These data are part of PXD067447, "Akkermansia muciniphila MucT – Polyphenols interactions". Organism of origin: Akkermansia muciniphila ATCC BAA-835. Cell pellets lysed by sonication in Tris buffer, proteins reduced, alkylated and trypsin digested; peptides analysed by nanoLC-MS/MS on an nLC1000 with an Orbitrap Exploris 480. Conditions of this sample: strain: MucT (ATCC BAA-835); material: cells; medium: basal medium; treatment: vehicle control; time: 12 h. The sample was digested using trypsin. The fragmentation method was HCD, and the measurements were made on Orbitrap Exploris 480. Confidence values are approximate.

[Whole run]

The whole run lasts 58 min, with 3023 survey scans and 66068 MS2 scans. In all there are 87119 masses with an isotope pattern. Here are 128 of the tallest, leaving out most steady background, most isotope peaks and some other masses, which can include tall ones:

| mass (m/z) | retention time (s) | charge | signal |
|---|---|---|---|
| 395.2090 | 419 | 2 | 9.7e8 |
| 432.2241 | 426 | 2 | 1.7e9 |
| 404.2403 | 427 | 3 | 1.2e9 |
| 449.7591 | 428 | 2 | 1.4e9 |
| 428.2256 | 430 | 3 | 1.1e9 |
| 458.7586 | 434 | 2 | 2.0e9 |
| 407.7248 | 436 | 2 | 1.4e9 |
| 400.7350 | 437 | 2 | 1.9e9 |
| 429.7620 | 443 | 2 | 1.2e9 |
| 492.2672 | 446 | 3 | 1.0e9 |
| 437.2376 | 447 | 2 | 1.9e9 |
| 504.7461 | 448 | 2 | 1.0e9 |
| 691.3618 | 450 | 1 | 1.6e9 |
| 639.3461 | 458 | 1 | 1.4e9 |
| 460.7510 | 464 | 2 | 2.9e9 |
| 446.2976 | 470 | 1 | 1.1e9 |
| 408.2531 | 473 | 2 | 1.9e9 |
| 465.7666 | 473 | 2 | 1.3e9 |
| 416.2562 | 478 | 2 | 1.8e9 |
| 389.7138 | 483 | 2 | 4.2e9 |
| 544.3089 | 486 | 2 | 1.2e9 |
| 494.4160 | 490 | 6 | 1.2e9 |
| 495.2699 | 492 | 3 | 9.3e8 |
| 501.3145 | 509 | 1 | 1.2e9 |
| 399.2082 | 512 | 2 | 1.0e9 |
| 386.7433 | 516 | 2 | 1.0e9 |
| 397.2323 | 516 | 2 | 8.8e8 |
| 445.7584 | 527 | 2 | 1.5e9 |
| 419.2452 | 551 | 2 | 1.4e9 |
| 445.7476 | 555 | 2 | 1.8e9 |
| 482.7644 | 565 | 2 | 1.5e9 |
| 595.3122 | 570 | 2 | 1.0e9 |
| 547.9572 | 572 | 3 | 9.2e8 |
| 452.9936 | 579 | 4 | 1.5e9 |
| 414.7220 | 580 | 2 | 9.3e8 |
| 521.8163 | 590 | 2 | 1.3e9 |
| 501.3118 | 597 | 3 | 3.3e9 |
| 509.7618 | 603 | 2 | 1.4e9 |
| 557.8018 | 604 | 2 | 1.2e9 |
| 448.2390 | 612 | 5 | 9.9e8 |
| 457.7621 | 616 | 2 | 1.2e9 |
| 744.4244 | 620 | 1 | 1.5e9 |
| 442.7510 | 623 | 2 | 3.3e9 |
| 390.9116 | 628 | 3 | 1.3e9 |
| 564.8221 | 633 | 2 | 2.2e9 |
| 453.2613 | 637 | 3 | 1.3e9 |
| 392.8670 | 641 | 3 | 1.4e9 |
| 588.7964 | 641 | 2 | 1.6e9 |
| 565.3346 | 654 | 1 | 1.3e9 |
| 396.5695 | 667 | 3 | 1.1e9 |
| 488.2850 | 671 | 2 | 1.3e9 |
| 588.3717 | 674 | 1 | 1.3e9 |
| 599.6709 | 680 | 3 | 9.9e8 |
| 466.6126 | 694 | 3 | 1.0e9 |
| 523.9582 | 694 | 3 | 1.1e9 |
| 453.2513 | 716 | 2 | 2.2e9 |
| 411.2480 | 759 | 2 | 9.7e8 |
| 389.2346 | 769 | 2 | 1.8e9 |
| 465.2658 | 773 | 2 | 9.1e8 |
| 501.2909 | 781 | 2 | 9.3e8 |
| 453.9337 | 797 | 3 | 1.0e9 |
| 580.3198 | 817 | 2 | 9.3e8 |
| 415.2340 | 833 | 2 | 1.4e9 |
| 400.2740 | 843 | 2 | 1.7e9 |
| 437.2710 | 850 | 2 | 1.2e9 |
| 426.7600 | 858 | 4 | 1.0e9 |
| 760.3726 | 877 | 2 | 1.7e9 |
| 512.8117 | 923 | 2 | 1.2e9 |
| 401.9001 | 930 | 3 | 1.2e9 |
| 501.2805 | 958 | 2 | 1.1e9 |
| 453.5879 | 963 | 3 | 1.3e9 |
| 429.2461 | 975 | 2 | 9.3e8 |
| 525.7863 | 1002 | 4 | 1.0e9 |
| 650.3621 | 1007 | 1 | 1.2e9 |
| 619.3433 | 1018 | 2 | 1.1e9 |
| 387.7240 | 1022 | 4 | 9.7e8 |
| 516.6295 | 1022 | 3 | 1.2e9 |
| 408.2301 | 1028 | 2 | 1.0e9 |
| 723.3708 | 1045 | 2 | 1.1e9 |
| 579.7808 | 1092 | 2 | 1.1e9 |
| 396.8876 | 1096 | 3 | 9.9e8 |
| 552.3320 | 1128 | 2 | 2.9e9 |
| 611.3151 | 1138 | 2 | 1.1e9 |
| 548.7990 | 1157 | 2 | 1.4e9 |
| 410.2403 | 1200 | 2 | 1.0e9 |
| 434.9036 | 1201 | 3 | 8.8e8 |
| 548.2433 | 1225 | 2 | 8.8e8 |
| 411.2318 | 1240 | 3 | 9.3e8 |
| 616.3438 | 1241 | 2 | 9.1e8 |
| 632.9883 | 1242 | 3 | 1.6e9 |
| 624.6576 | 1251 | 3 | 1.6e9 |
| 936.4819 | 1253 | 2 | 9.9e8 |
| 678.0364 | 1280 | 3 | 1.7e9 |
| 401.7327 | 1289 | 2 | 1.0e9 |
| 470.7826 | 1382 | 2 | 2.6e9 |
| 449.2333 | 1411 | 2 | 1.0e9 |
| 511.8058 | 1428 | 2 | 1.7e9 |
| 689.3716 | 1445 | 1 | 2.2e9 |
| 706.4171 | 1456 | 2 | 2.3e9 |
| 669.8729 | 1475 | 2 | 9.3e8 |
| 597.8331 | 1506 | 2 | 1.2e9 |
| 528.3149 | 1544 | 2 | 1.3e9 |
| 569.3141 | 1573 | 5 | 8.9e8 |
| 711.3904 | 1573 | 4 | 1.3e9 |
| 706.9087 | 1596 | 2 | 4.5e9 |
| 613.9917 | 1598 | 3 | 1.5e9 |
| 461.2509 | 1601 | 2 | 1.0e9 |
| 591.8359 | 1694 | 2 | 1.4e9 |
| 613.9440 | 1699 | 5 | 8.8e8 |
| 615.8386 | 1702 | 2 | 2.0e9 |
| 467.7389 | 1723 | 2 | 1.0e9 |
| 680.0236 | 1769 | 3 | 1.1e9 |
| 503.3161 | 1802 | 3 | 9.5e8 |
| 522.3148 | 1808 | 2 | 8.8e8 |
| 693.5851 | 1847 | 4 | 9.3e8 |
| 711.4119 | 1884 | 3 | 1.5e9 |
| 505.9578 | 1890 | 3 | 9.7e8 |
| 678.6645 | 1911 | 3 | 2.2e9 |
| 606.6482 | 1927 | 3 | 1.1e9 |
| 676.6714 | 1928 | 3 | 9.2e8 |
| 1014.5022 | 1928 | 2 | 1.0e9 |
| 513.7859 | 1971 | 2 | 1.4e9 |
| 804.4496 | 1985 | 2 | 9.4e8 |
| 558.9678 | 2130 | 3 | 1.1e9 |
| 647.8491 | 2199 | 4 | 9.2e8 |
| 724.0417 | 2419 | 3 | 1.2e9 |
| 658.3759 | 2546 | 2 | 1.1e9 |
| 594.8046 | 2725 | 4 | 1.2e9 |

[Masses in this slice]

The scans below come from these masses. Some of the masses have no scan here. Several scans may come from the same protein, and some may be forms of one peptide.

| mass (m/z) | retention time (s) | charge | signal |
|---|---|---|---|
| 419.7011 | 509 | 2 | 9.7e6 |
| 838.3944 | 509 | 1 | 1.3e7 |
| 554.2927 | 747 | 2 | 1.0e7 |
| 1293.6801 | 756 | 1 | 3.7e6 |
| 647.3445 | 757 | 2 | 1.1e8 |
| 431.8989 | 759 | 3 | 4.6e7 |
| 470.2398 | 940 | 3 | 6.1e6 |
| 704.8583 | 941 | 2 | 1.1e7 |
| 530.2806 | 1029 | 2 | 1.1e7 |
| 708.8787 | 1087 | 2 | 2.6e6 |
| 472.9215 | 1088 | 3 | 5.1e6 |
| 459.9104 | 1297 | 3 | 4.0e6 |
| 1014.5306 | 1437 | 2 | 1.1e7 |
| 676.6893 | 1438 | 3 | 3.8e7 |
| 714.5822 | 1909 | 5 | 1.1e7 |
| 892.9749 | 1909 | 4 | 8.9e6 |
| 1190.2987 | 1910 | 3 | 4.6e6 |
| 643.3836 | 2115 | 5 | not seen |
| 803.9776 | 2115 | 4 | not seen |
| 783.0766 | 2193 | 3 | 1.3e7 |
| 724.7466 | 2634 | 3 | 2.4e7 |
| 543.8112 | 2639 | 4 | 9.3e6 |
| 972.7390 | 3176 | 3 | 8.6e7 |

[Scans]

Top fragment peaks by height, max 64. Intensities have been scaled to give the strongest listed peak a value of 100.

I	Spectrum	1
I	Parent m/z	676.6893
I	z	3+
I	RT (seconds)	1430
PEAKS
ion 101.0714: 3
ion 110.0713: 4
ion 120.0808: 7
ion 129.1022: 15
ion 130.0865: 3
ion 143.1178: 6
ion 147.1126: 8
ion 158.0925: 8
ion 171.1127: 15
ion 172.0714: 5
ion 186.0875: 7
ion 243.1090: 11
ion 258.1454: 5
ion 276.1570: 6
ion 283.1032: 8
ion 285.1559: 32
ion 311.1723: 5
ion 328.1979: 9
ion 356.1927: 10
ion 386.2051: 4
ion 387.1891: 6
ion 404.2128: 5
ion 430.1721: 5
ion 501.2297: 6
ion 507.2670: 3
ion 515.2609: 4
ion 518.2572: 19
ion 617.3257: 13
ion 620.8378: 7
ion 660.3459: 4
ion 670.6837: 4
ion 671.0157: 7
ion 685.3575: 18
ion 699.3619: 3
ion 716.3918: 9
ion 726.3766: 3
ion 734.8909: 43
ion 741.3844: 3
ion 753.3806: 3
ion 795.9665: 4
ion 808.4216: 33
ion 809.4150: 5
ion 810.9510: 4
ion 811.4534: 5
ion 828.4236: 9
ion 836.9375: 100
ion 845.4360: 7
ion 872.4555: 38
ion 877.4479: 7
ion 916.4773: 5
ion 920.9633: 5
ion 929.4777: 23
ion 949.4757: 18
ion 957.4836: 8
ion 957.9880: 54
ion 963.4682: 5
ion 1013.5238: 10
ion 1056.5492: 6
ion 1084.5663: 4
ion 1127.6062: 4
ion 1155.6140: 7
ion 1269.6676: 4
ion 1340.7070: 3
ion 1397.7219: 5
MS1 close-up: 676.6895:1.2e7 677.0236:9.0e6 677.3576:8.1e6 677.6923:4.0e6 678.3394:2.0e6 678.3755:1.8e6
Proposed peptide: LGNAGFVERAPAEVVNQEK
Match confidence: near certain, 99%
Other possibilities: none close
From: Valine--tRNA ligase (valS, B2UMS7)
Matched peaks: 147.1126 [y1 +K], 276.1570 [y2 +E], 404.2128 [y3 +Q], 518.2572 [y4 +N], 617.3257 [y5 +V], 716.3918 [y6 +V], 845.4360 [y7 +E], 916.4773 [y8 +A], 1013.5238 [y9 +P], 507.2670 [y9^2], 1084.5663 [y10 +A], 620.8378 [y11^2 +R], 685.3575 [y12^2 +E], 734.8909 [y13^2 +V], 808.4216 [y14^2 +F], 836.9375 [y15^2 +G], 872.4555 [y16^2 +A], 929.4777 [y17^2 +N], 957.9880 [y18^2 +G], 171.1127 [b2 +LG], 285.1559 [b3 +N], 356.1927 [b4 +A], 129.1022 [y1-18], 130.0865 [y1-17], 258.1454 [y2-18], 386.2051 [y3-18], 387.1891 [y3-17], 501.2297 [y4-17], 699.3619 [y6-17], 726.3766 [y13-17^2], 920.9633 [y17-17^2], 949.4757 [y18-17^2], 143.1178 [a2], 328.1979 [a4], 670.6837 [prec-18^3], 671.0157 [prec-17^3], 158.0925 [int(NA-28)], 172.0714 [int(GN)], 186.0875 [int(NA)], 243.1090 [int(NQ)], 101.0714 [Q immonium], 120.0808 [F immonium]

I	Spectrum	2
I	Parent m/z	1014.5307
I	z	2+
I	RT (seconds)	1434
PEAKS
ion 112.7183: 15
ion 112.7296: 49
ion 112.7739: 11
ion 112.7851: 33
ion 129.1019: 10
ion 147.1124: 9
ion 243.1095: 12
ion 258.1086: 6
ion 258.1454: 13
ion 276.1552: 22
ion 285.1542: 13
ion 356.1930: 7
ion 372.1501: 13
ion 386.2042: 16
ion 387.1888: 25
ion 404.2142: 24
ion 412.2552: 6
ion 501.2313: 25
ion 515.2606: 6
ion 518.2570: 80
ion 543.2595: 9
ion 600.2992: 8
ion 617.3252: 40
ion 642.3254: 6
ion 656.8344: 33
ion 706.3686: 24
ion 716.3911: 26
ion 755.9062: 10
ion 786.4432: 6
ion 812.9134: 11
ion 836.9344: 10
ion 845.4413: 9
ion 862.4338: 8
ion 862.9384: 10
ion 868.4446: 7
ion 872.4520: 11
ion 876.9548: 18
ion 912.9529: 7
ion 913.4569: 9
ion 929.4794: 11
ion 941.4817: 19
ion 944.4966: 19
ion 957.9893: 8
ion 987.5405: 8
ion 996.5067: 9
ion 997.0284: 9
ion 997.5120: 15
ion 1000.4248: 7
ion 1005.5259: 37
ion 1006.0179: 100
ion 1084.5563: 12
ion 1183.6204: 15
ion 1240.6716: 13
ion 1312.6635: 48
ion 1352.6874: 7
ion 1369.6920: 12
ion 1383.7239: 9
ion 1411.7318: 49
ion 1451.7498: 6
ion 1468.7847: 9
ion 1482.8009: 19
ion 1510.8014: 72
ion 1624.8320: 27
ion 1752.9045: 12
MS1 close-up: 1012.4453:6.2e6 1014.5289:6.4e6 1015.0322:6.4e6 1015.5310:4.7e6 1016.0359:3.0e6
The same neutral mass as scan 1, in a different charge state and at about the same time. Recurring here: scan 1's y5, y6, y7, y10, y15^2, y16^2, y17^2 and y18^2.
Proposed peptide: LGNAGFVERAPAEVVNQEK
Match confidence: near certain, 99%
Other possibilities: none close
From: Valine--tRNA ligase (valS, B2UMS7)
Matched peaks: 147.1124 [y1 +K], 276.1552 [y2 +E], 404.2142 [y3 +Q], 518.2570 [y4 +N], 617.3252 [y5 +V], 716.3911 [y6 +V], 845.4413 [y7 +E], 1084.5563 [y10 +APA], 1240.6716 [y11 +R], 1369.6920 [y12 +E], 1468.7847 [y13 +V], 836.9344 [y15^2 +GF], 872.4520 [y16^2 +A], 929.4794 [y17^2 +N], 957.9893 [y18^2 +G], 285.1542 [b3 +LGN], 356.1930 [b4 +A], 944.4966 [b9], 1183.6204 [b12 +APA], 1312.6635 [b13 +E], 656.8344 [b13^2], 1411.7318 [b14 +V], 706.3686 [b14^2], 1510.8014 [b15 +V], 755.9062 [b15^2], 1624.8320 [b16 +N], 812.9134 [b16^2], 1752.9045 [b17 +Q], 876.9548 [b17^2], 941.4817 [b18^2 +E], 129.1019 [y1-18], 258.1454 [y2-18], 386.2042 [y3-18], 387.1888 [y3-17], 501.2313 [y4-17], 600.2992 [y5-17], 996.5067 [y9-17], 1352.6874 [y12-17], 1451.7498 [y13-17], 543.2595 [b6-17], 642.3254 [b7-17], 997.5120 [b10-18], 868.4446 [b17-17^2], 1482.8009 [a15], 1005.5259 [prec-18^2], 1006.0179 [prec-17^2], 243.1095 [int(NQ)], 258.1086 [int(QE)], 372.1501 [int(NQE)]

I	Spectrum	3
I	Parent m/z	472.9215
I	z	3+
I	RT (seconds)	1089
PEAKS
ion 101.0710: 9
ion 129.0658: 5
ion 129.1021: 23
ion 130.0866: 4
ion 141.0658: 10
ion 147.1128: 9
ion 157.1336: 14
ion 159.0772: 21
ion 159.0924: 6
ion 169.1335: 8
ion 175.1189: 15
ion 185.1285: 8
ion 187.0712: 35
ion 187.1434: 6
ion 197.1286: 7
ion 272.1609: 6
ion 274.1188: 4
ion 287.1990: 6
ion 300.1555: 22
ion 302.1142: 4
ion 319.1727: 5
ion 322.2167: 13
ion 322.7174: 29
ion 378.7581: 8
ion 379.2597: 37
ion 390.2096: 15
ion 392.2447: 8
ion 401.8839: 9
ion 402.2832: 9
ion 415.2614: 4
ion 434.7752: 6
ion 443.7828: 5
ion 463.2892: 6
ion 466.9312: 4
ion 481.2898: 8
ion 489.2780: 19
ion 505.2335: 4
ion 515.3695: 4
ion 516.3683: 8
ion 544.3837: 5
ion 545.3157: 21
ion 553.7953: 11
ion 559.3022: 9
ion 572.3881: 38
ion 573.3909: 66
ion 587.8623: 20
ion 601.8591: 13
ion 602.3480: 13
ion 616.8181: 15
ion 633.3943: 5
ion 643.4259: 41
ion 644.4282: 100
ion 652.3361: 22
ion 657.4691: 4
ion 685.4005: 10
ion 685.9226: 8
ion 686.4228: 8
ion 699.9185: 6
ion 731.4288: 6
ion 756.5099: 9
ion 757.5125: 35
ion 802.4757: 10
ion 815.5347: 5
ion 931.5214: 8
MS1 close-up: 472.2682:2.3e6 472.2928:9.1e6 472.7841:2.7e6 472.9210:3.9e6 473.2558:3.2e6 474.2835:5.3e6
Proposed peptide: LADWEAKQSQLK
Match confidence: near certain, 99%
Other possibilities: none close
From: Valine--tRNA ligase (valS, B2UMS7)
Matched peaks: 147.1128 [y1 +K], 802.4757 [y7], 931.5214 [y8 +E], 559.3022 [y9^2 +W], 616.8181 [y10^2 +D], 652.3361 [y11^2 +A], 185.1285 [b2 +LA], 300.1555 [b3 +D], 129.1021 [y1-18], 130.0866 [y1-17], 157.1336 [a2], 272.1609 [a3], 101.0710 [Q immonium], 159.0924 [W immonium]

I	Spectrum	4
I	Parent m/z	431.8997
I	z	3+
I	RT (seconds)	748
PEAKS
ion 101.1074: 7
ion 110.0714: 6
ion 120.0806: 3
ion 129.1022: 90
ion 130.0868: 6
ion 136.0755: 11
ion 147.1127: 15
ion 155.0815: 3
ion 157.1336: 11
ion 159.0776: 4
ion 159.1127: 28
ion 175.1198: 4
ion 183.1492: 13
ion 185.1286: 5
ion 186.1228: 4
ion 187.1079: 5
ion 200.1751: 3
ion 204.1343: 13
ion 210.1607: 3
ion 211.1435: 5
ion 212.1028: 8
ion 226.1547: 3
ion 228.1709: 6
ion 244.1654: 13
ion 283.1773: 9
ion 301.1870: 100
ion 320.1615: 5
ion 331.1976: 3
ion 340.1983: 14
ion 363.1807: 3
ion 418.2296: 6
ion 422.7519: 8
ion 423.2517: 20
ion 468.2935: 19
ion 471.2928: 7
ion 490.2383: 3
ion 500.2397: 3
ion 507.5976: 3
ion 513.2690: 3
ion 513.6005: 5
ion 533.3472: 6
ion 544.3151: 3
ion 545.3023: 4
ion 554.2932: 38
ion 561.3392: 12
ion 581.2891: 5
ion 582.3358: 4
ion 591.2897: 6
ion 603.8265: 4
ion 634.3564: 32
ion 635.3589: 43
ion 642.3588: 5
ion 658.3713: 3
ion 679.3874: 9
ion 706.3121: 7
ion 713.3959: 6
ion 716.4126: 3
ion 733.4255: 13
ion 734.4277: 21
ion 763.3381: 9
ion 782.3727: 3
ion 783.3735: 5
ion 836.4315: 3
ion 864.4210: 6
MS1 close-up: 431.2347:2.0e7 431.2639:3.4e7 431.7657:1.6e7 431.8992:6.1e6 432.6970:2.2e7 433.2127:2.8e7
Proposed peptide: SVIRDAAYSSPK
Match confidence: near certain, 99%
Other possibilities: none close
From: Valine--tRNA ligase (valS, B2UMS7)
Matched peaks: 147.1127 [y1 +K], 244.1654 [y2 +P], 331.1976 [y3 +S], 418.2296 [y4 +S], 581.2891 [y5 +Y], 554.2932 [y10^2], 603.8265 [y11^2 +V], 187.1079 [b2 +SV], 642.3588 [b6], 713.3959 [b7 +A], 129.1022 [y1-18], 130.0868 [y1-17], 226.1547 [y2-18], 159.1127 [a2], 101.1074 [K immonium], 136.0755 [Y immonium]
Another precursor seems to contribute: KVYGIPGK (2+), giving 204.1343 [y2], 228.1709 [b2], 301.1870 [y3], 471.2928 [y5], 561.3392 [b5], 634.3564 [y6], 733.4255 [y7]

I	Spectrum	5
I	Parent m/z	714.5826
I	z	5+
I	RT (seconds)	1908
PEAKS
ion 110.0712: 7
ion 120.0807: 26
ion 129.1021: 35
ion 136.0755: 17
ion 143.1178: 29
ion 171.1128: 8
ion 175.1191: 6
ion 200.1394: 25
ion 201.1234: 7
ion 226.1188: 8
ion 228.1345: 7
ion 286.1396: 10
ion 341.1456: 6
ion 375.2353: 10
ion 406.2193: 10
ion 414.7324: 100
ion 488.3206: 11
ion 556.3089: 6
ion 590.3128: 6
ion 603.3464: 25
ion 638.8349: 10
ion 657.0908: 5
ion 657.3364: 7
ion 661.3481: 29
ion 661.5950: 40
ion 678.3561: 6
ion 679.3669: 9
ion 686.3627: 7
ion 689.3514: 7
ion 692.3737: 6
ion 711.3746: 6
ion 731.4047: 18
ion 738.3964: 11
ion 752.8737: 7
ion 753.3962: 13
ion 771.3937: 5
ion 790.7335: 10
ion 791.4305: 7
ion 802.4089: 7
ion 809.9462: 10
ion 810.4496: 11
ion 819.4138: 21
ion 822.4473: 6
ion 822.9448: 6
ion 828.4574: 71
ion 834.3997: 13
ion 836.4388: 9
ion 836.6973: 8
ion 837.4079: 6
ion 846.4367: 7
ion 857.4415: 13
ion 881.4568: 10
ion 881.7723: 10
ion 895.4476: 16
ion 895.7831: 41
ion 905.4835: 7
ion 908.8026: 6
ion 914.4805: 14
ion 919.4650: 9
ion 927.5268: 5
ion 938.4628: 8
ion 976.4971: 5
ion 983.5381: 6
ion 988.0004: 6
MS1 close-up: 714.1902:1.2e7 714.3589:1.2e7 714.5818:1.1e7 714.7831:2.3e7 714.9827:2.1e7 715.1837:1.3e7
Proposed peptide: NLKAEYDLSNNKNVSFILKTPHDVPQDILSR
Match confidence: near certain, 99%
Other possibilities: none close
From: Valine--tRNA ligase (valS, B2UMS7)
Matched peaks: 175.1191 [y1 +R], 375.2353 [y3 +LS], 488.3206 [y4 +I], 603.3464 [y5 +D], 731.4047 [y6 +Q], 828.4574 [y7 +P], 414.7324 [y7^2], 927.5268 [y8 +V], 590.3128 [y10^2 +HD], 638.8349 [y11^2 +P], 809.9462 [y14^2 +LKT], 983.5381 [y17^2 +SFI], 228.1345 [b2 +NL], 556.3089 [b5 +KAE], 834.3997 [b7 +YD], 752.8737 [b13^2], 802.4089 [b14^2 +V], 919.4650 [b16^2 +SF], 881.4568 [b23^3], 914.4805 [b24^3 +V], 810.4496 [y7-18], 406.2193 [y7-17^2], 837.4079 [b15-17^2], 200.1394 [a2], 201.1234 [int(LS)], 226.1188 [int(PQ)], 341.1456 [int(PQD)], 110.0712 [H immonium], 120.0807 [F immonium], 136.0755 [Y immonium]

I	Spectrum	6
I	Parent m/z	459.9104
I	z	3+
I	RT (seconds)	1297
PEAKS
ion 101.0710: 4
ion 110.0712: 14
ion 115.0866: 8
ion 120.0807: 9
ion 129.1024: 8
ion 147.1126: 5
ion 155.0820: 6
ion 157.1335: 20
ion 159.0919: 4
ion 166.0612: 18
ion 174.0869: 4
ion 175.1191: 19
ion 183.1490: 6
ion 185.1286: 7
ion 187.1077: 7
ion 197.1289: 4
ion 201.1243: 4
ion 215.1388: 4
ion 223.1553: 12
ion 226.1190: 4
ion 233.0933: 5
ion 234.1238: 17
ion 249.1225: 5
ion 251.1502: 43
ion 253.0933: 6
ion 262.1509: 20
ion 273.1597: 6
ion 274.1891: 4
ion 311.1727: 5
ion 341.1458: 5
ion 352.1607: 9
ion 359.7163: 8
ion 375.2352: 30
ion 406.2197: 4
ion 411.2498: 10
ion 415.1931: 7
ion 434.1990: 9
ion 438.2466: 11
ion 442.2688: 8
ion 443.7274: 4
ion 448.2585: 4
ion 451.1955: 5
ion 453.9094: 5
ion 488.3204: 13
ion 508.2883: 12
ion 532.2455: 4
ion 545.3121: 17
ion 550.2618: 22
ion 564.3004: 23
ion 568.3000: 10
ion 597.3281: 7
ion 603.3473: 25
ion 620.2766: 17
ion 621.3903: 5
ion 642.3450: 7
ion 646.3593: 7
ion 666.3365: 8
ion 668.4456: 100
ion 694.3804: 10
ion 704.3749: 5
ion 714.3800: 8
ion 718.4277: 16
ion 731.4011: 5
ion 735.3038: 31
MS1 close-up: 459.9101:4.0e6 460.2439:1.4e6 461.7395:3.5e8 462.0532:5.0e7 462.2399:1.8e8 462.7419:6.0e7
Compared with scan 5, this peptide measures about 2191.17 Da lighter. Shared peaks include scan 5's y1, y3, y4, y5 and y6.
Proposed peptide: TPHDVPQDILSR
Match confidence: near certain, 99%
Other possibilities: none close
From: Valine--tRNA ligase (valS, B2UMS7)
Matched peaks: 175.1191 [y1 +R], 262.1509 [y2 +S], 375.2352 [y3 +L], 488.3204 [y4 +I], 603.3473 [y5 +D], 731.4011 [y6 +Q], 451.1955 [b4], 550.2618 [b5 +V], 714.3800 [y6-17], 406.2197 [y7-17^2], 453.9094 [prec-18^3], 341.1458 [int(PQD)], 352.1607 [int(HDV)], 101.0710 [Q immonium], 110.0712 [H immonium]

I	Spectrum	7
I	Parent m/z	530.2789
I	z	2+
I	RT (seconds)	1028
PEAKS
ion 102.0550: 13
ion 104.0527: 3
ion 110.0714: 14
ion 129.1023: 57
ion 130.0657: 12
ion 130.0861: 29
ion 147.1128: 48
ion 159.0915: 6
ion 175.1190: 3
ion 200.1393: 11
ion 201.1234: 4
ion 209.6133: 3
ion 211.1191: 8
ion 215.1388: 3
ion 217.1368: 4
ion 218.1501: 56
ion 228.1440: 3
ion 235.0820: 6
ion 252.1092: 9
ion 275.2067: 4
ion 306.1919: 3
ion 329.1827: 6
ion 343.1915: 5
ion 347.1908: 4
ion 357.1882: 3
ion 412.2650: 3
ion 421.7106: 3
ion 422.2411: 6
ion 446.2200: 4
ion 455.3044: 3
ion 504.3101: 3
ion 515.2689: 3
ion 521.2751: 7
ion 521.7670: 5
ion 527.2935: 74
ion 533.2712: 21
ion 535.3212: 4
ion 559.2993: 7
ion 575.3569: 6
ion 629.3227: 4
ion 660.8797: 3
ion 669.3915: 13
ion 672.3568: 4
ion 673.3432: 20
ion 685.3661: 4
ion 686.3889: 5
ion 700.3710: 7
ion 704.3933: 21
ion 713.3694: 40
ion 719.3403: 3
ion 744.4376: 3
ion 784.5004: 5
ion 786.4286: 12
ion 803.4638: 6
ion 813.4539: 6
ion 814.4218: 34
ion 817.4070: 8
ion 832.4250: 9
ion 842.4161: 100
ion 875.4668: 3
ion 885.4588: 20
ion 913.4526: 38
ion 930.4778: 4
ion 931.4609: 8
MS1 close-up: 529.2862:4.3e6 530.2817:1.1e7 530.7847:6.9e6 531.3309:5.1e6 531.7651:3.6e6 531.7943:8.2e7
Proposed peptide: ARLADWEAK
Match confidence: very likely, 90%
Other possibilities: none close
From: Valine--tRNA ligase (valS, B2UMS7)
Matched peaks: 147.1128 [y1 +K], 218.1501 [y2 +A], 347.1908 [y3 +E], 533.2712 [y4 +W], 719.3403 [y6 +AD], 832.4250 [y7 +L], 228.1440 [b2 +AR], 412.2650 [b4 +LA], 527.2935 [b5 +D], 713.3694 [b6 +W], 357.1882 [b6^2], 842.4161 [b7 +E], 421.7106 [b7^2], 913.4526 [b8 +A], 129.1023 [y1-18], 130.0861 [y1-17], 200.1393 [y2-18], 201.1234 [y2-17], 329.1827 [y3-18], 515.2689 [y4-18], 814.4218 [y7-18], 211.1191 [b2-17], 885.4588 [a8], 521.2751 [prec-18^2], 521.7670 [prec-17^2], 102.0550 [E immonium], 159.0915 [W immonium]
Another precursor seems to contribute: NHPPLNLVEATQKK (3+), giving 252.1092 [b2], 275.2067 [y2], 504.3101 [y4], 559.2993 [b5], 673.3432 [b6], 704.3933 [y6], 786.4286 [b7], 803.4638 [y7]

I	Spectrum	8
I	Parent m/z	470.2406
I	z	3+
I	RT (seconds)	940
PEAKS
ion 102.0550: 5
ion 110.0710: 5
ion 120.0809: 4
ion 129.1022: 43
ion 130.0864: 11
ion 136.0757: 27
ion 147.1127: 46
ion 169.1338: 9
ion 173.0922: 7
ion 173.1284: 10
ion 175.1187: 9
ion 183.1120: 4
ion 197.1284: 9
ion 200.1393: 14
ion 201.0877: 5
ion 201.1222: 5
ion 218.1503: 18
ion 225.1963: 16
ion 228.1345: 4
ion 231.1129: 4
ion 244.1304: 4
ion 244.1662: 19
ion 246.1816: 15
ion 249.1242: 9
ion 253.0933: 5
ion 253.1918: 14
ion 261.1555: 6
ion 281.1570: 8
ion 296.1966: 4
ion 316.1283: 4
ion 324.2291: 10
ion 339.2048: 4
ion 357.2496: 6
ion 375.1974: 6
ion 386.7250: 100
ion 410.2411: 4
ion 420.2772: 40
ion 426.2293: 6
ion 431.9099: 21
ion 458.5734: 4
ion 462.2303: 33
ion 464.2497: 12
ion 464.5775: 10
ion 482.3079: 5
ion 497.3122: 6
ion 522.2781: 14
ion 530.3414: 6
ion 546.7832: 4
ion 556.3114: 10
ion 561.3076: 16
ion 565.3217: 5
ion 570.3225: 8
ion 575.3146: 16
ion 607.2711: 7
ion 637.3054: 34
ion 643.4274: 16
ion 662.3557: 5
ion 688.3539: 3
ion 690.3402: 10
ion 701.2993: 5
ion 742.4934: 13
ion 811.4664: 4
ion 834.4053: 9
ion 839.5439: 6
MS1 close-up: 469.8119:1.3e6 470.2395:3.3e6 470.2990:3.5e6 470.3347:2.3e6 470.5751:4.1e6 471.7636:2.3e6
Against scan 5, the neutral mass is about 2160.18 Da lighter. The peaks in common include that scan's b2, b5 and b7.
Proposed peptide: NLKAEYDLSNNK
Match confidence: near certain, 99%
Other possibilities: none close
From: Valine--tRNA ligase (valS, B2UMS7)
Matched peaks: 147.1127 [y1 +K], 261.1555 [y2 +N], 375.1974 [y3 +N], 462.2303 [y4 +S], 575.3146 [y5 +L], 690.3402 [y6 +D], 228.1345 [b2 +NL], 556.3114 [b5 +KAE], 834.4053 [b7 +YD], 129.1022 [y1-18], 130.0864 [y1-17], 244.1304 [y2-17], 339.2048 [b3-17], 410.2411 [b4-17], 200.1393 [a2], 102.0550 [E immonium], 136.0757 [Y immonium]

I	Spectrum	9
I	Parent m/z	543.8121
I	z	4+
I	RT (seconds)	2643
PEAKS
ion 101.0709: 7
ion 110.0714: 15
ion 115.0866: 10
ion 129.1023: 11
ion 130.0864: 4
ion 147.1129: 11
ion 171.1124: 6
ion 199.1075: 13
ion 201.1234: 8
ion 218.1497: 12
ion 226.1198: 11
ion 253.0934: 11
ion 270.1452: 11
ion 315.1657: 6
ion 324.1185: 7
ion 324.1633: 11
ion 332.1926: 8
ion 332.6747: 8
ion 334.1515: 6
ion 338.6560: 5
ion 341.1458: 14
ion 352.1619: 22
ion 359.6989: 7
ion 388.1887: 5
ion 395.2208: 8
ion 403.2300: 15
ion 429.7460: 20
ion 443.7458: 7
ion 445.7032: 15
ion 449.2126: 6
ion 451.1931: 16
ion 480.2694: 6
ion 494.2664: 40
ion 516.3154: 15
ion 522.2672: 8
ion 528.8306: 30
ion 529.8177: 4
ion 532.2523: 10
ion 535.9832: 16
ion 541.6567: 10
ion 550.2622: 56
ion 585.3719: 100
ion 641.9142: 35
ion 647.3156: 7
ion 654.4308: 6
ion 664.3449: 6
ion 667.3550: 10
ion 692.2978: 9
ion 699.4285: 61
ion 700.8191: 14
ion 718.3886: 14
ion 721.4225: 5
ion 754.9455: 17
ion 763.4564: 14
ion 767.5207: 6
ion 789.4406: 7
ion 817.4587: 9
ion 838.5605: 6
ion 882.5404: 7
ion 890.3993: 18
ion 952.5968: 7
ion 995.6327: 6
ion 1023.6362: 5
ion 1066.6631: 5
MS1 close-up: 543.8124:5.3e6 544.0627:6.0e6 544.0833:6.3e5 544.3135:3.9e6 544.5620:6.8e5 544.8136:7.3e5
Proposed peptide: TPHDVPQDILSRLAILANAK
Match confidence: near certain, 99%
Other possibilities: none close
From: Valine--tRNA ligase (valS, B2UMS7)
Matched peaks: 147.1129 [y1 +K], 218.1497 [y2 +A], 332.1926 [y3 +N], 403.2300 [y4 +A], 516.3154 [y5 +L], 528.8306 [y10^2], 585.3719 [y11^2 +L], 641.9142 [y12^2 +I], 699.4285 [y13^2 +D], 763.4564 [y14^2 +Q], 541.6567 [y15^3 +P], 199.1075 [b2 +TP], 451.1931 [b4 +HD], 550.2622 [b5 +V], 647.3156 [b6 +P], 324.1633 [b6^2], 388.1887 [b7^2 +Q], 890.3993 [b8 +D], 445.7032 [b8^2], 129.1023 [y1-18], 130.0864 [y1-17], 201.1234 [y2-17], 315.1657 [y3-17], 952.5968 [y9-17], 754.9455 [y14-17^2], 532.2523 [b5-18], 171.1124 [a2], 522.2672 [a5], 226.1198 [int(PQ)], 253.0934 [int(HD)], 341.1458 [int(PQD)], 352.1619 [int(HDV)], 449.2126 [int(PHDV)], 101.0709 [Q immonium], 110.0714 [H immonium]

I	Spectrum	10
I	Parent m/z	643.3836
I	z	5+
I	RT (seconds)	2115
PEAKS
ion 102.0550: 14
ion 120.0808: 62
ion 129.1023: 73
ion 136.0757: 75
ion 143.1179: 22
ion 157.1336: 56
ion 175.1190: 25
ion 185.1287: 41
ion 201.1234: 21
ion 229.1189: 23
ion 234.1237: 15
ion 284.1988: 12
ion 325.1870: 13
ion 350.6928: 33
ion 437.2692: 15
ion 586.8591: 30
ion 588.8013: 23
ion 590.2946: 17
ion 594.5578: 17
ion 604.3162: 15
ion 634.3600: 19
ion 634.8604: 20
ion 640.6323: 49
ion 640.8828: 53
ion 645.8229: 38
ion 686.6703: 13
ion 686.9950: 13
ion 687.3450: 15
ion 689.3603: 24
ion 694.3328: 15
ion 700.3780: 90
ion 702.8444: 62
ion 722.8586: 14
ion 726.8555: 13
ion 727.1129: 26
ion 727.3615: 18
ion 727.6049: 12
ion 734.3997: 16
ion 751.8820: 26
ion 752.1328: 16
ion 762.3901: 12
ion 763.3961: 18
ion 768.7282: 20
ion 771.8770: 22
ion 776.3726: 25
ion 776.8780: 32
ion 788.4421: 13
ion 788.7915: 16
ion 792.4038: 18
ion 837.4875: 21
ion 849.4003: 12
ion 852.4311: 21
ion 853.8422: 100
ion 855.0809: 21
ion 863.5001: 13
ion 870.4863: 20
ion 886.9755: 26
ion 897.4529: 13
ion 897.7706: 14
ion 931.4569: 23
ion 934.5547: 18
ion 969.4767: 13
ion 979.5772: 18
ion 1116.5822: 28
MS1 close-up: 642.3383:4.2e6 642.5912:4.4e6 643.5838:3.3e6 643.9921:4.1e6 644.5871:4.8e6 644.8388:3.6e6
Proposed peptide: AIVEAGIPVVGHIGLLPQKVLEEGGYKIKGK
Match confidence: toss-up, 60%
Other possibilities: none close
From: 3-methyl-2-oxobutanoate hydroxymethyltransferase (panB, B2UME9), if the peptide is right
Matched peaks: 837.4875 [y15^2], 853.8422 [y24^3], 185.1287 [b2 +AI], 284.1988 [b3 +V], 129.1023 [y1-18], 157.1336 [a2], 102.0550 [E immonium], 136.0757 [Y immonium]

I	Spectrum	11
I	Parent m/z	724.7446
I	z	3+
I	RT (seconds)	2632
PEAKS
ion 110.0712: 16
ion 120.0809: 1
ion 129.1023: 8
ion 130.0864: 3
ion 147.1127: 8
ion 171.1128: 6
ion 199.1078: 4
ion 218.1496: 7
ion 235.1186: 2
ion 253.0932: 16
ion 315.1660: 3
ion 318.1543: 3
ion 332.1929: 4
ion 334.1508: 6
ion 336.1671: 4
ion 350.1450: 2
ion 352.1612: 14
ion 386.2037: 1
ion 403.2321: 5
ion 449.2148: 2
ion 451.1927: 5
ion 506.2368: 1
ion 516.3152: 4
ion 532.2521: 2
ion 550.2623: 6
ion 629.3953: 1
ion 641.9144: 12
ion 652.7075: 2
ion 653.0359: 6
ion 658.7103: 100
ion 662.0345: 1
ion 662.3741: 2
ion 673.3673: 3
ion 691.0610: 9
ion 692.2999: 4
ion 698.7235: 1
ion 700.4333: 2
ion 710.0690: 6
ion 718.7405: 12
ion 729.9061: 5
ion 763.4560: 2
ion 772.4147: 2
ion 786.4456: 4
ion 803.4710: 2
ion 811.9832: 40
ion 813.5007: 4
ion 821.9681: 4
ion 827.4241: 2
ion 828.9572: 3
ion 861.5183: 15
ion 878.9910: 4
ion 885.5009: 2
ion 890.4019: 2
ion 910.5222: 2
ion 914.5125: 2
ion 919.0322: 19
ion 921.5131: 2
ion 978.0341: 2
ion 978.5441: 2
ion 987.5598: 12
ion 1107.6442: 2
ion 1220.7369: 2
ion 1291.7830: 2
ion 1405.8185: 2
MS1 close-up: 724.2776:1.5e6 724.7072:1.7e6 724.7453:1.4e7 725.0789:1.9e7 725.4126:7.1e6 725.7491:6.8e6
Same neutral mass as scan 9, in a different charge state and at about the same time. Recurring here: that scan's b8, y1, y2, y3, y4, y5, y12^2 and y14^2.
Proposed peptide: TPHDVPQDILSRLAILANAK
Match confidence: near certain, 99%
Other possibilities: none close
From: Valine--tRNA ligase (valS, B2UMS7)
Matched peaks: 147.1127 [y1 +K], 218.1496 [y2 +A], 332.1929 [y3 +N], 403.2321 [y4 +A], 516.3152 [y5 +L], 629.3953 [y6 +I], 700.4333 [y7 +A], 641.9144 [y12^2], 763.4560 [y14^2 +QD], 811.9832 [y15^2 +P], 861.5183 [y16^2 +V], 919.0322 [y17^2 +D], 987.5598 [y18^2 +H], 658.7103 [y18^3], 691.0610 [y19^3 +P], 199.1078 [b2 +TP], 336.1671 [b3 +H], 451.1927 [b4 +D], 550.2623 [b5 +V], 890.4019 [b8 +PQD], 772.4147 [b14^2], 828.9572 [b15^2 +I], 885.5009 [b16^2 +L], 978.0341 [b18^2 +AN], 129.1023 [y1-18], 130.0864 [y1-17], 315.1660 [y3-17], 386.2037 [y4-17], 803.4710 [y15-17^2], 910.5222 [y17-17^2], 318.1543 [b3-18], 532.2521 [b5-18], 171.1128 [a2], 718.7405 [prec-18^3], 235.1186 [int(PH)], 253.0932 [int(HD)], 350.1450 [int(PHD)], 352.1612 [int(HDV)], 449.2148 [int(PHDV)], 110.0712 [H immonium], 978.5441 [b18^2 iso1]

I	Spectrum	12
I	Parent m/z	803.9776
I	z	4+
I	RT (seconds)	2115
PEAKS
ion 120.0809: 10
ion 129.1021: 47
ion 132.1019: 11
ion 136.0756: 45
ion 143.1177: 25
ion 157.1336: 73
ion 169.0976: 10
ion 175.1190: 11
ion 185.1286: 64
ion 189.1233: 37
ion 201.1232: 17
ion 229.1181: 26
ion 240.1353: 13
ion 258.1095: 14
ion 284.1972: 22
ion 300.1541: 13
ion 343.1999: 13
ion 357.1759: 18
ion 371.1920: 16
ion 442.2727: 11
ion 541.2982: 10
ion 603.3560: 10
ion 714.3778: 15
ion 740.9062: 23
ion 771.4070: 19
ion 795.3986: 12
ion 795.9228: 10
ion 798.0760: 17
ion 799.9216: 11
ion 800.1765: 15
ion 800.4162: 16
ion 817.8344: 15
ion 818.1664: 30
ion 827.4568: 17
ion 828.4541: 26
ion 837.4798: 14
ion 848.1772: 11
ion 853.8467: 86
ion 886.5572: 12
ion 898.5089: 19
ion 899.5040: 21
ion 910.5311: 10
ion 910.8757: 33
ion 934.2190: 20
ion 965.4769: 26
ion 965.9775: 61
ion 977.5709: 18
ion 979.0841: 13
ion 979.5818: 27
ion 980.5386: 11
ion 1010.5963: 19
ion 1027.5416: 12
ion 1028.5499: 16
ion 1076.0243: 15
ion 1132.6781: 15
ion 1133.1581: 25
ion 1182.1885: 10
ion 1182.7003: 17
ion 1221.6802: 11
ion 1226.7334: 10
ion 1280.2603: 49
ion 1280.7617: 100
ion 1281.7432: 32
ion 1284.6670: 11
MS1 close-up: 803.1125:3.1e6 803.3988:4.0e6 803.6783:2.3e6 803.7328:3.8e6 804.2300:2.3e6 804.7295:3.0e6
Proposed peptide: AIVEAGIPVVGHIGLLPQKVLEEGGYKIKGK
Match confidence: very likely, 90%
Other possibilities: none close
From: 3-methyl-2-oxobutanoate hydroxymethyltransferase (panB, B2UME9)
Matched peaks: 1221.6802 [y11], 837.4798 [y15^2], 979.0841 [y18^2 +GLL], 1132.6781 [y21^2 +GHI], 1280.2603 [y24^2 +PVV], 853.8467 [y24^3], 910.5311 [y26^3 +GI], 934.2190 [y27^3 +A], 185.1286 [b2 +AI], 284.1972 [b3 +V], 541.2982 [b6 +EAG], 1182.1885 [b23^2], 129.1021 [y1-18], 157.1336 [a2], 258.1095 [int(EAG)], 300.1541 [int(VEA)], 357.1759 [int(VEAG)], 371.1920 [int(EAGI)], 136.0756 [Y immonium], 979.5818 [y18^2 iso1], 1182.7003 [b23^2 iso1], 1280.7617 [y24^2 iso1]

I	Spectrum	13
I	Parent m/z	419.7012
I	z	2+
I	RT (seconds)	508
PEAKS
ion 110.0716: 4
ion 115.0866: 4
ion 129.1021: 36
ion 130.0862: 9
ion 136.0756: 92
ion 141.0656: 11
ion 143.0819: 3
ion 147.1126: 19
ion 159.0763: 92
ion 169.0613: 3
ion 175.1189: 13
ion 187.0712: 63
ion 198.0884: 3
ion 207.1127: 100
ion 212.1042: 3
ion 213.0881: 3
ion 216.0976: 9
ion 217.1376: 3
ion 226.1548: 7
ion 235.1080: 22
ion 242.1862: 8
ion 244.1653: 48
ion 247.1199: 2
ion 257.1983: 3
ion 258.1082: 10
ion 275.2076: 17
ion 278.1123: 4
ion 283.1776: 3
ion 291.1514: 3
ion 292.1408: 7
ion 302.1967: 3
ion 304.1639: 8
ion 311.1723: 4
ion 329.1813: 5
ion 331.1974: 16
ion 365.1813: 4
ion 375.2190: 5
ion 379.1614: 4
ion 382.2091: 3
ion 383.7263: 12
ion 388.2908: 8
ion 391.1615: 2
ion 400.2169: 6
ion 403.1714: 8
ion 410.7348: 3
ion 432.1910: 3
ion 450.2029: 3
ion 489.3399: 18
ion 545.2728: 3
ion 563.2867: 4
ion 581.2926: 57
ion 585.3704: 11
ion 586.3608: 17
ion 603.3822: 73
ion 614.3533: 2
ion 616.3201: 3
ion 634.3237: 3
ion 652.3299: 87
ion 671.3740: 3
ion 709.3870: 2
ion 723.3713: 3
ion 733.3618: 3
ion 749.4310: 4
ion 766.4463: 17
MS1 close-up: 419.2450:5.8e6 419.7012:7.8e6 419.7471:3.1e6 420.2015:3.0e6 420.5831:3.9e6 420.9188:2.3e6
Relative to scan 4, this peptide measures about 455.29 Da lighter. Recurring here: scan 4's y1, y2, y3 and y5. Moved by the same mass: scan 4's b6 to 187.0712 (b2 here), b7 to 258.1082 (b3 here).
Proposed peptide: DAAYSSPK
Match confidence: near certain, 99%
Other possibilities: none close
From: Valine--tRNA ligase (valS, B2UMS7)
Matched peaks: 147.1126 [y1 +K], 244.1653 [y2 +P], 331.1974 [y3 +S], 581.2926 [y5 +YS], 291.1514 [y5^2], 652.3299 [y6 +A], 723.3713 [y7 +A], 187.0712 [b2 +DA], 258.1082 [b3 +A], 129.1021 [y1-18], 130.0862 [y1-17], 226.1548 [y2-18], 400.2169 [y4-18], 563.2867 [y5-18], 634.3237 [y6-18], 169.0613 [b2-18], 159.0763 [a2], 115.0866 [int(AA-28)], 143.0819 [int(AA)], 207.1127 [int(AY-28)], 235.1080 [int(AY)], 136.0756 [Y immonium]

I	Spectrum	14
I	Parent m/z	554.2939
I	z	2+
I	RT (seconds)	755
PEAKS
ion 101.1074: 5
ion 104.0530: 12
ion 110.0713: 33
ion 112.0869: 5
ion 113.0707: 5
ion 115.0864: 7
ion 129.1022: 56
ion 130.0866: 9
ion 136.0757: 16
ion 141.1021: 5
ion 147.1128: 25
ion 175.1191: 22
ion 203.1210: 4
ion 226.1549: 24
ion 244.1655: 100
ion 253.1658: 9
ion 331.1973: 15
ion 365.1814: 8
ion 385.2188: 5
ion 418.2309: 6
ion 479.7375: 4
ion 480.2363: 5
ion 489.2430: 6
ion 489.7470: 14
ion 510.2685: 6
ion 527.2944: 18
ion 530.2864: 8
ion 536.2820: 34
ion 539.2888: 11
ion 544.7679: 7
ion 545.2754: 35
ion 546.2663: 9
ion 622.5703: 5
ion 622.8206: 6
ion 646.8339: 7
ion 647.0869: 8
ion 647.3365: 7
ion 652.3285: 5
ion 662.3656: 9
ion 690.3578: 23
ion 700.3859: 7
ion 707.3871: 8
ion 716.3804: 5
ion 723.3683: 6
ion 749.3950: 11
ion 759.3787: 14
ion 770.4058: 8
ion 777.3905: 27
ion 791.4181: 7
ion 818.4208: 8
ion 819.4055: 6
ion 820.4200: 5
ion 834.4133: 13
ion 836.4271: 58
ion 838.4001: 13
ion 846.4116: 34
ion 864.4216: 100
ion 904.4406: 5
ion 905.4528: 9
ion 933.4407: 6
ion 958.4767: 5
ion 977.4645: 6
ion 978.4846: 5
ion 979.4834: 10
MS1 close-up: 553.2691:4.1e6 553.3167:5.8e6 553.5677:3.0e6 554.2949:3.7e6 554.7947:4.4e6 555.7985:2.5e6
Compared with scan 4, this peptide measures about 186.10 Da lighter. Recurring here: that scan's y1, y2, y3 and y4. Shifted by that mass: scan 4's b7 to 527.2944 (b5 here).
Proposed peptide: IRDAAYSSPK
Match confidence: near certain, 99%
Other possibilities: none close
From: Valine--tRNA ligase (valS, B2UMS7)
Matched peaks: 147.1128 [y1 +K], 244.1655 [y2 +P], 331.1973 [y3 +S], 418.2309 [y4 +S], 652.3285 [y6 +AY], 723.3683 [y7 +A], 838.4001 [y8 +D], 385.2188 [b3 +IRD], 527.2944 [b5 +AA], 690.3578 [b6 +Y], 777.3905 [b7 +S], 864.4216 [b8 +S], 129.1022 [y1-18], 130.0866 [y1-17], 226.1549 [y2-18], 977.4645 [y9-17], 489.2430 [y9-17^2], 253.1658 [b2-17], 510.2685 [b5-17], 759.3787 [b7-18], 846.4116 [b8-18], 662.3656 [a6], 749.3950 [a7], 836.4271 [a8], 101.1074 [K immonium], 112.0869 [R-17 immonium], 136.0757 [Y immonium]

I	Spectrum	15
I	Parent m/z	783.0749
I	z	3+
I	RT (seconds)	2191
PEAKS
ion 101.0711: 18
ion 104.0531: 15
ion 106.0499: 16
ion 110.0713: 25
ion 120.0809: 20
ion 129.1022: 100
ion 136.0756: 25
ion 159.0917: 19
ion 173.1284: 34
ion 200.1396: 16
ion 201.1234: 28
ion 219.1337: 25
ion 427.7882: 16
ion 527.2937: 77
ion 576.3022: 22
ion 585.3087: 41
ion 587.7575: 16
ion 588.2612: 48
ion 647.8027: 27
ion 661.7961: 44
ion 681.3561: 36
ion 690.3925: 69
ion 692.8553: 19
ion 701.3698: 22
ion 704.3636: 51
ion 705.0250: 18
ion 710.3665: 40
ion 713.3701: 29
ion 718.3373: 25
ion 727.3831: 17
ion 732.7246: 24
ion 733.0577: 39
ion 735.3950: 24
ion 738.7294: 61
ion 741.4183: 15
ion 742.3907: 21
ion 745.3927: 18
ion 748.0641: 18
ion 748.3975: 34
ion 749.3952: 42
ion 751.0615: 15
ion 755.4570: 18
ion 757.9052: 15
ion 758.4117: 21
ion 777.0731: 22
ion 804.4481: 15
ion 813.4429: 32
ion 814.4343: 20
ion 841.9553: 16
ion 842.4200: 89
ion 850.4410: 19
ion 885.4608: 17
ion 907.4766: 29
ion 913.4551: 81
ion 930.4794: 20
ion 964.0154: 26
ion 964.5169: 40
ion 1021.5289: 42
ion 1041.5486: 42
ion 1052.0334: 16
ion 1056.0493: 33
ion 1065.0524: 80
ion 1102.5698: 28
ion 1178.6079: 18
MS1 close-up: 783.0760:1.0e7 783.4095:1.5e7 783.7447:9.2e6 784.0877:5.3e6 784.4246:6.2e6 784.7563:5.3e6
Against scan 7, the neutral mass is about 1287.66 Da heavier. The peaks in common include that scan's b5, b6, b7 and b8.
Proposed peptide: ARLADWEAKQSQLKGMLDSLS
Match confidence: near certain, 99%
Other possibilities: none close
From: Valine--tRNA ligase (valS, B2UMS7)
Matched peaks: 106.0499 [y1 +S], 219.1337 [y2 +L], 850.4410 [y8], 1178.6079 [y11 +SQL], 527.2937 [b5], 713.3701 [b6 +W], 842.4200 [b7 +E], 913.4551 [b8 +A], 1041.5486 [b9 +K], 585.3087 [b10^2 +Q], 692.8553 [b12^2 +SQ], 749.3952 [b13^2 +L], 813.4429 [b14^2 +K], 841.9553 [b15^2 +G], 907.4766 [b16^2 +M], 964.0154 [b17^2 +L], 1021.5289 [b18^2 +D], 1065.0524 [b19^2 +S], 201.1234 [y2-18], 1052.0334 [y19-17^2], 576.3022 [b10-18^2], 1056.0493 [b19-18^2], 885.4608 [a8], 777.0731 [prec-18^3], 200.1396 [int(AK)], 101.0711 [Q immonium], 104.0531 [M immonium], 159.0917 [W immonium], 964.5169 [b17^2 iso1]

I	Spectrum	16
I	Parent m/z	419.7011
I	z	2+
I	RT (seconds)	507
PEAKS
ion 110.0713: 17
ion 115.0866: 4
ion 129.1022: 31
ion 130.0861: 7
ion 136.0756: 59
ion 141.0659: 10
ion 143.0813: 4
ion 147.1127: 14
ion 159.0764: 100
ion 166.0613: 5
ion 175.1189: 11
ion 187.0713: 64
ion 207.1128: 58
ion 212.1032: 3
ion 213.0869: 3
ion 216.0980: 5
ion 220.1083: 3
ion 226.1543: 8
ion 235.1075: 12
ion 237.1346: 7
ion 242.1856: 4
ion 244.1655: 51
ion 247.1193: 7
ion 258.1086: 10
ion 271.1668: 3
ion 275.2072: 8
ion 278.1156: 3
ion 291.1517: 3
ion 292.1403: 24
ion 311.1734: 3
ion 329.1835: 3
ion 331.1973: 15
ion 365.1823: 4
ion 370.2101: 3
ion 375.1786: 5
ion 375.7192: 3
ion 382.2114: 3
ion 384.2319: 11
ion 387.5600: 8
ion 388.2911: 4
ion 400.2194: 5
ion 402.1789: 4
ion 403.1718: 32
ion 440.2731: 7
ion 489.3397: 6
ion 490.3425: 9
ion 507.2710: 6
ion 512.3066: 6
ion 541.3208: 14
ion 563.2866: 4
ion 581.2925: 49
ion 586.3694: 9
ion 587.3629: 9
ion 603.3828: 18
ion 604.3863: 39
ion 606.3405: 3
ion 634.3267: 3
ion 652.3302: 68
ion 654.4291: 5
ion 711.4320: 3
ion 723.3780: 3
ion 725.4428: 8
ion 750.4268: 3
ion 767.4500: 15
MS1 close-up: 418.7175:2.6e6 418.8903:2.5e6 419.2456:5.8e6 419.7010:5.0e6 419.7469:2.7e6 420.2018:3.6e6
Same precursor as scan 13 and at about the same time. The peaks in common include scan 13's b2, b3, y1, y2, y3, y5, y5^2 and y6.
Proposed peptide: DAAYSSPK
Match confidence: near certain, 99%
Other possibilities: none close
From: Valine--tRNA ligase (valS, B2UMS7)
Matched peaks: 147.1127 [y1 +K], 244.1655 [y2 +P], 331.1973 [y3 +S], 581.2925 [y5 +YS], 291.1517 [y5^2], 652.3302 [y6 +A], 187.0713 [b2 +DA], 258.1086 [b3 +A], 129.1022 [y1-18], 130.0861 [y1-17], 226.1543 [y2-18], 400.2194 [y4-18], 563.2866 [y5-18], 159.0764 [a2], 115.0866 [int(AA-28)], 143.0813 [int(AA)], 207.1128 [int(AY-28)], 235.1075 [int(AY)], 136.0756 [Y immonium]

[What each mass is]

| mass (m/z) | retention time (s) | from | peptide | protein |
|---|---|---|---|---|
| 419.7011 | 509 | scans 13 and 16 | DAAYSSPK | valS |
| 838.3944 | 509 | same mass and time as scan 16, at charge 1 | DAAYSSPK | valS |
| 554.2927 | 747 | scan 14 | IRDAAYSSPK | valS |
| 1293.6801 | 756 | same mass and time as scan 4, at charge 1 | SVIRDAAYSSPK | valS |
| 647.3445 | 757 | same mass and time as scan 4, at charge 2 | SVIRDAAYSSPK | valS |
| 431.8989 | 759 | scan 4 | SVIRDAAYSSPK | valS |
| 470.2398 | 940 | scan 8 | NLKAEYDLSNNK | valS |
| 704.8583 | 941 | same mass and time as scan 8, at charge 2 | NLKAEYDLSNNK | valS |
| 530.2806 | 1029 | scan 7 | ARLADWEAK | valS |
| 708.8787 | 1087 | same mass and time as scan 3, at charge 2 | LADWEAKQSQLK | valS |
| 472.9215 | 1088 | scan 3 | LADWEAKQSQLK | valS |
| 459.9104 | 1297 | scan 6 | TPHDVPQDILSR | valS |
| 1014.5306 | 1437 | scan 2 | LGNAGFVERAPAEVVNQEK | valS |
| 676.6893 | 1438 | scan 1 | LGNAGFVERAPAEVVNQEK | valS |
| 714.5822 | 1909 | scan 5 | NLKAEYDLSNNKNVSFILKTPHDVPQDILSR | valS |
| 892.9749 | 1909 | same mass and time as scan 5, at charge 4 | NLKAEYDLSNNKNVSFILKTPHDVPQDILSR | valS |
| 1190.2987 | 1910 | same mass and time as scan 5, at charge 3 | NLKAEYDLSNNKNVSFILKTPHDVPQDILSR | valS |
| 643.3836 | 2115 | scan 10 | AIVEAGIPVVGHIGLLPQKVLEEGGYKIKGK (uncertain) | panB, if the peptide is right |
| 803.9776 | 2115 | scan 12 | AIVEAGIPVVGHIGLLPQKVLEEGGYKIKGK | panB |
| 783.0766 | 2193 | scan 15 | ARLADWEAKQSQLKGMLDSLS | valS |
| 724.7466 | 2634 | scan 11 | TPHDVPQDILSRLAILANAK | valS |
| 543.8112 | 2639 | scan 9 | TPHDVPQDILSRLAILANAK | valS |
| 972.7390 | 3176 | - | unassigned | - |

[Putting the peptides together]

- Scans 1, 2, 3, 4, 5, 6, 7, 8, 9, 11, 13, 14, 15 and 16: 11 peptides of Valine--tRNA ligase (valS, B2UMS7). These scans cover residues 754-804 and 851-890 of its 890 residues.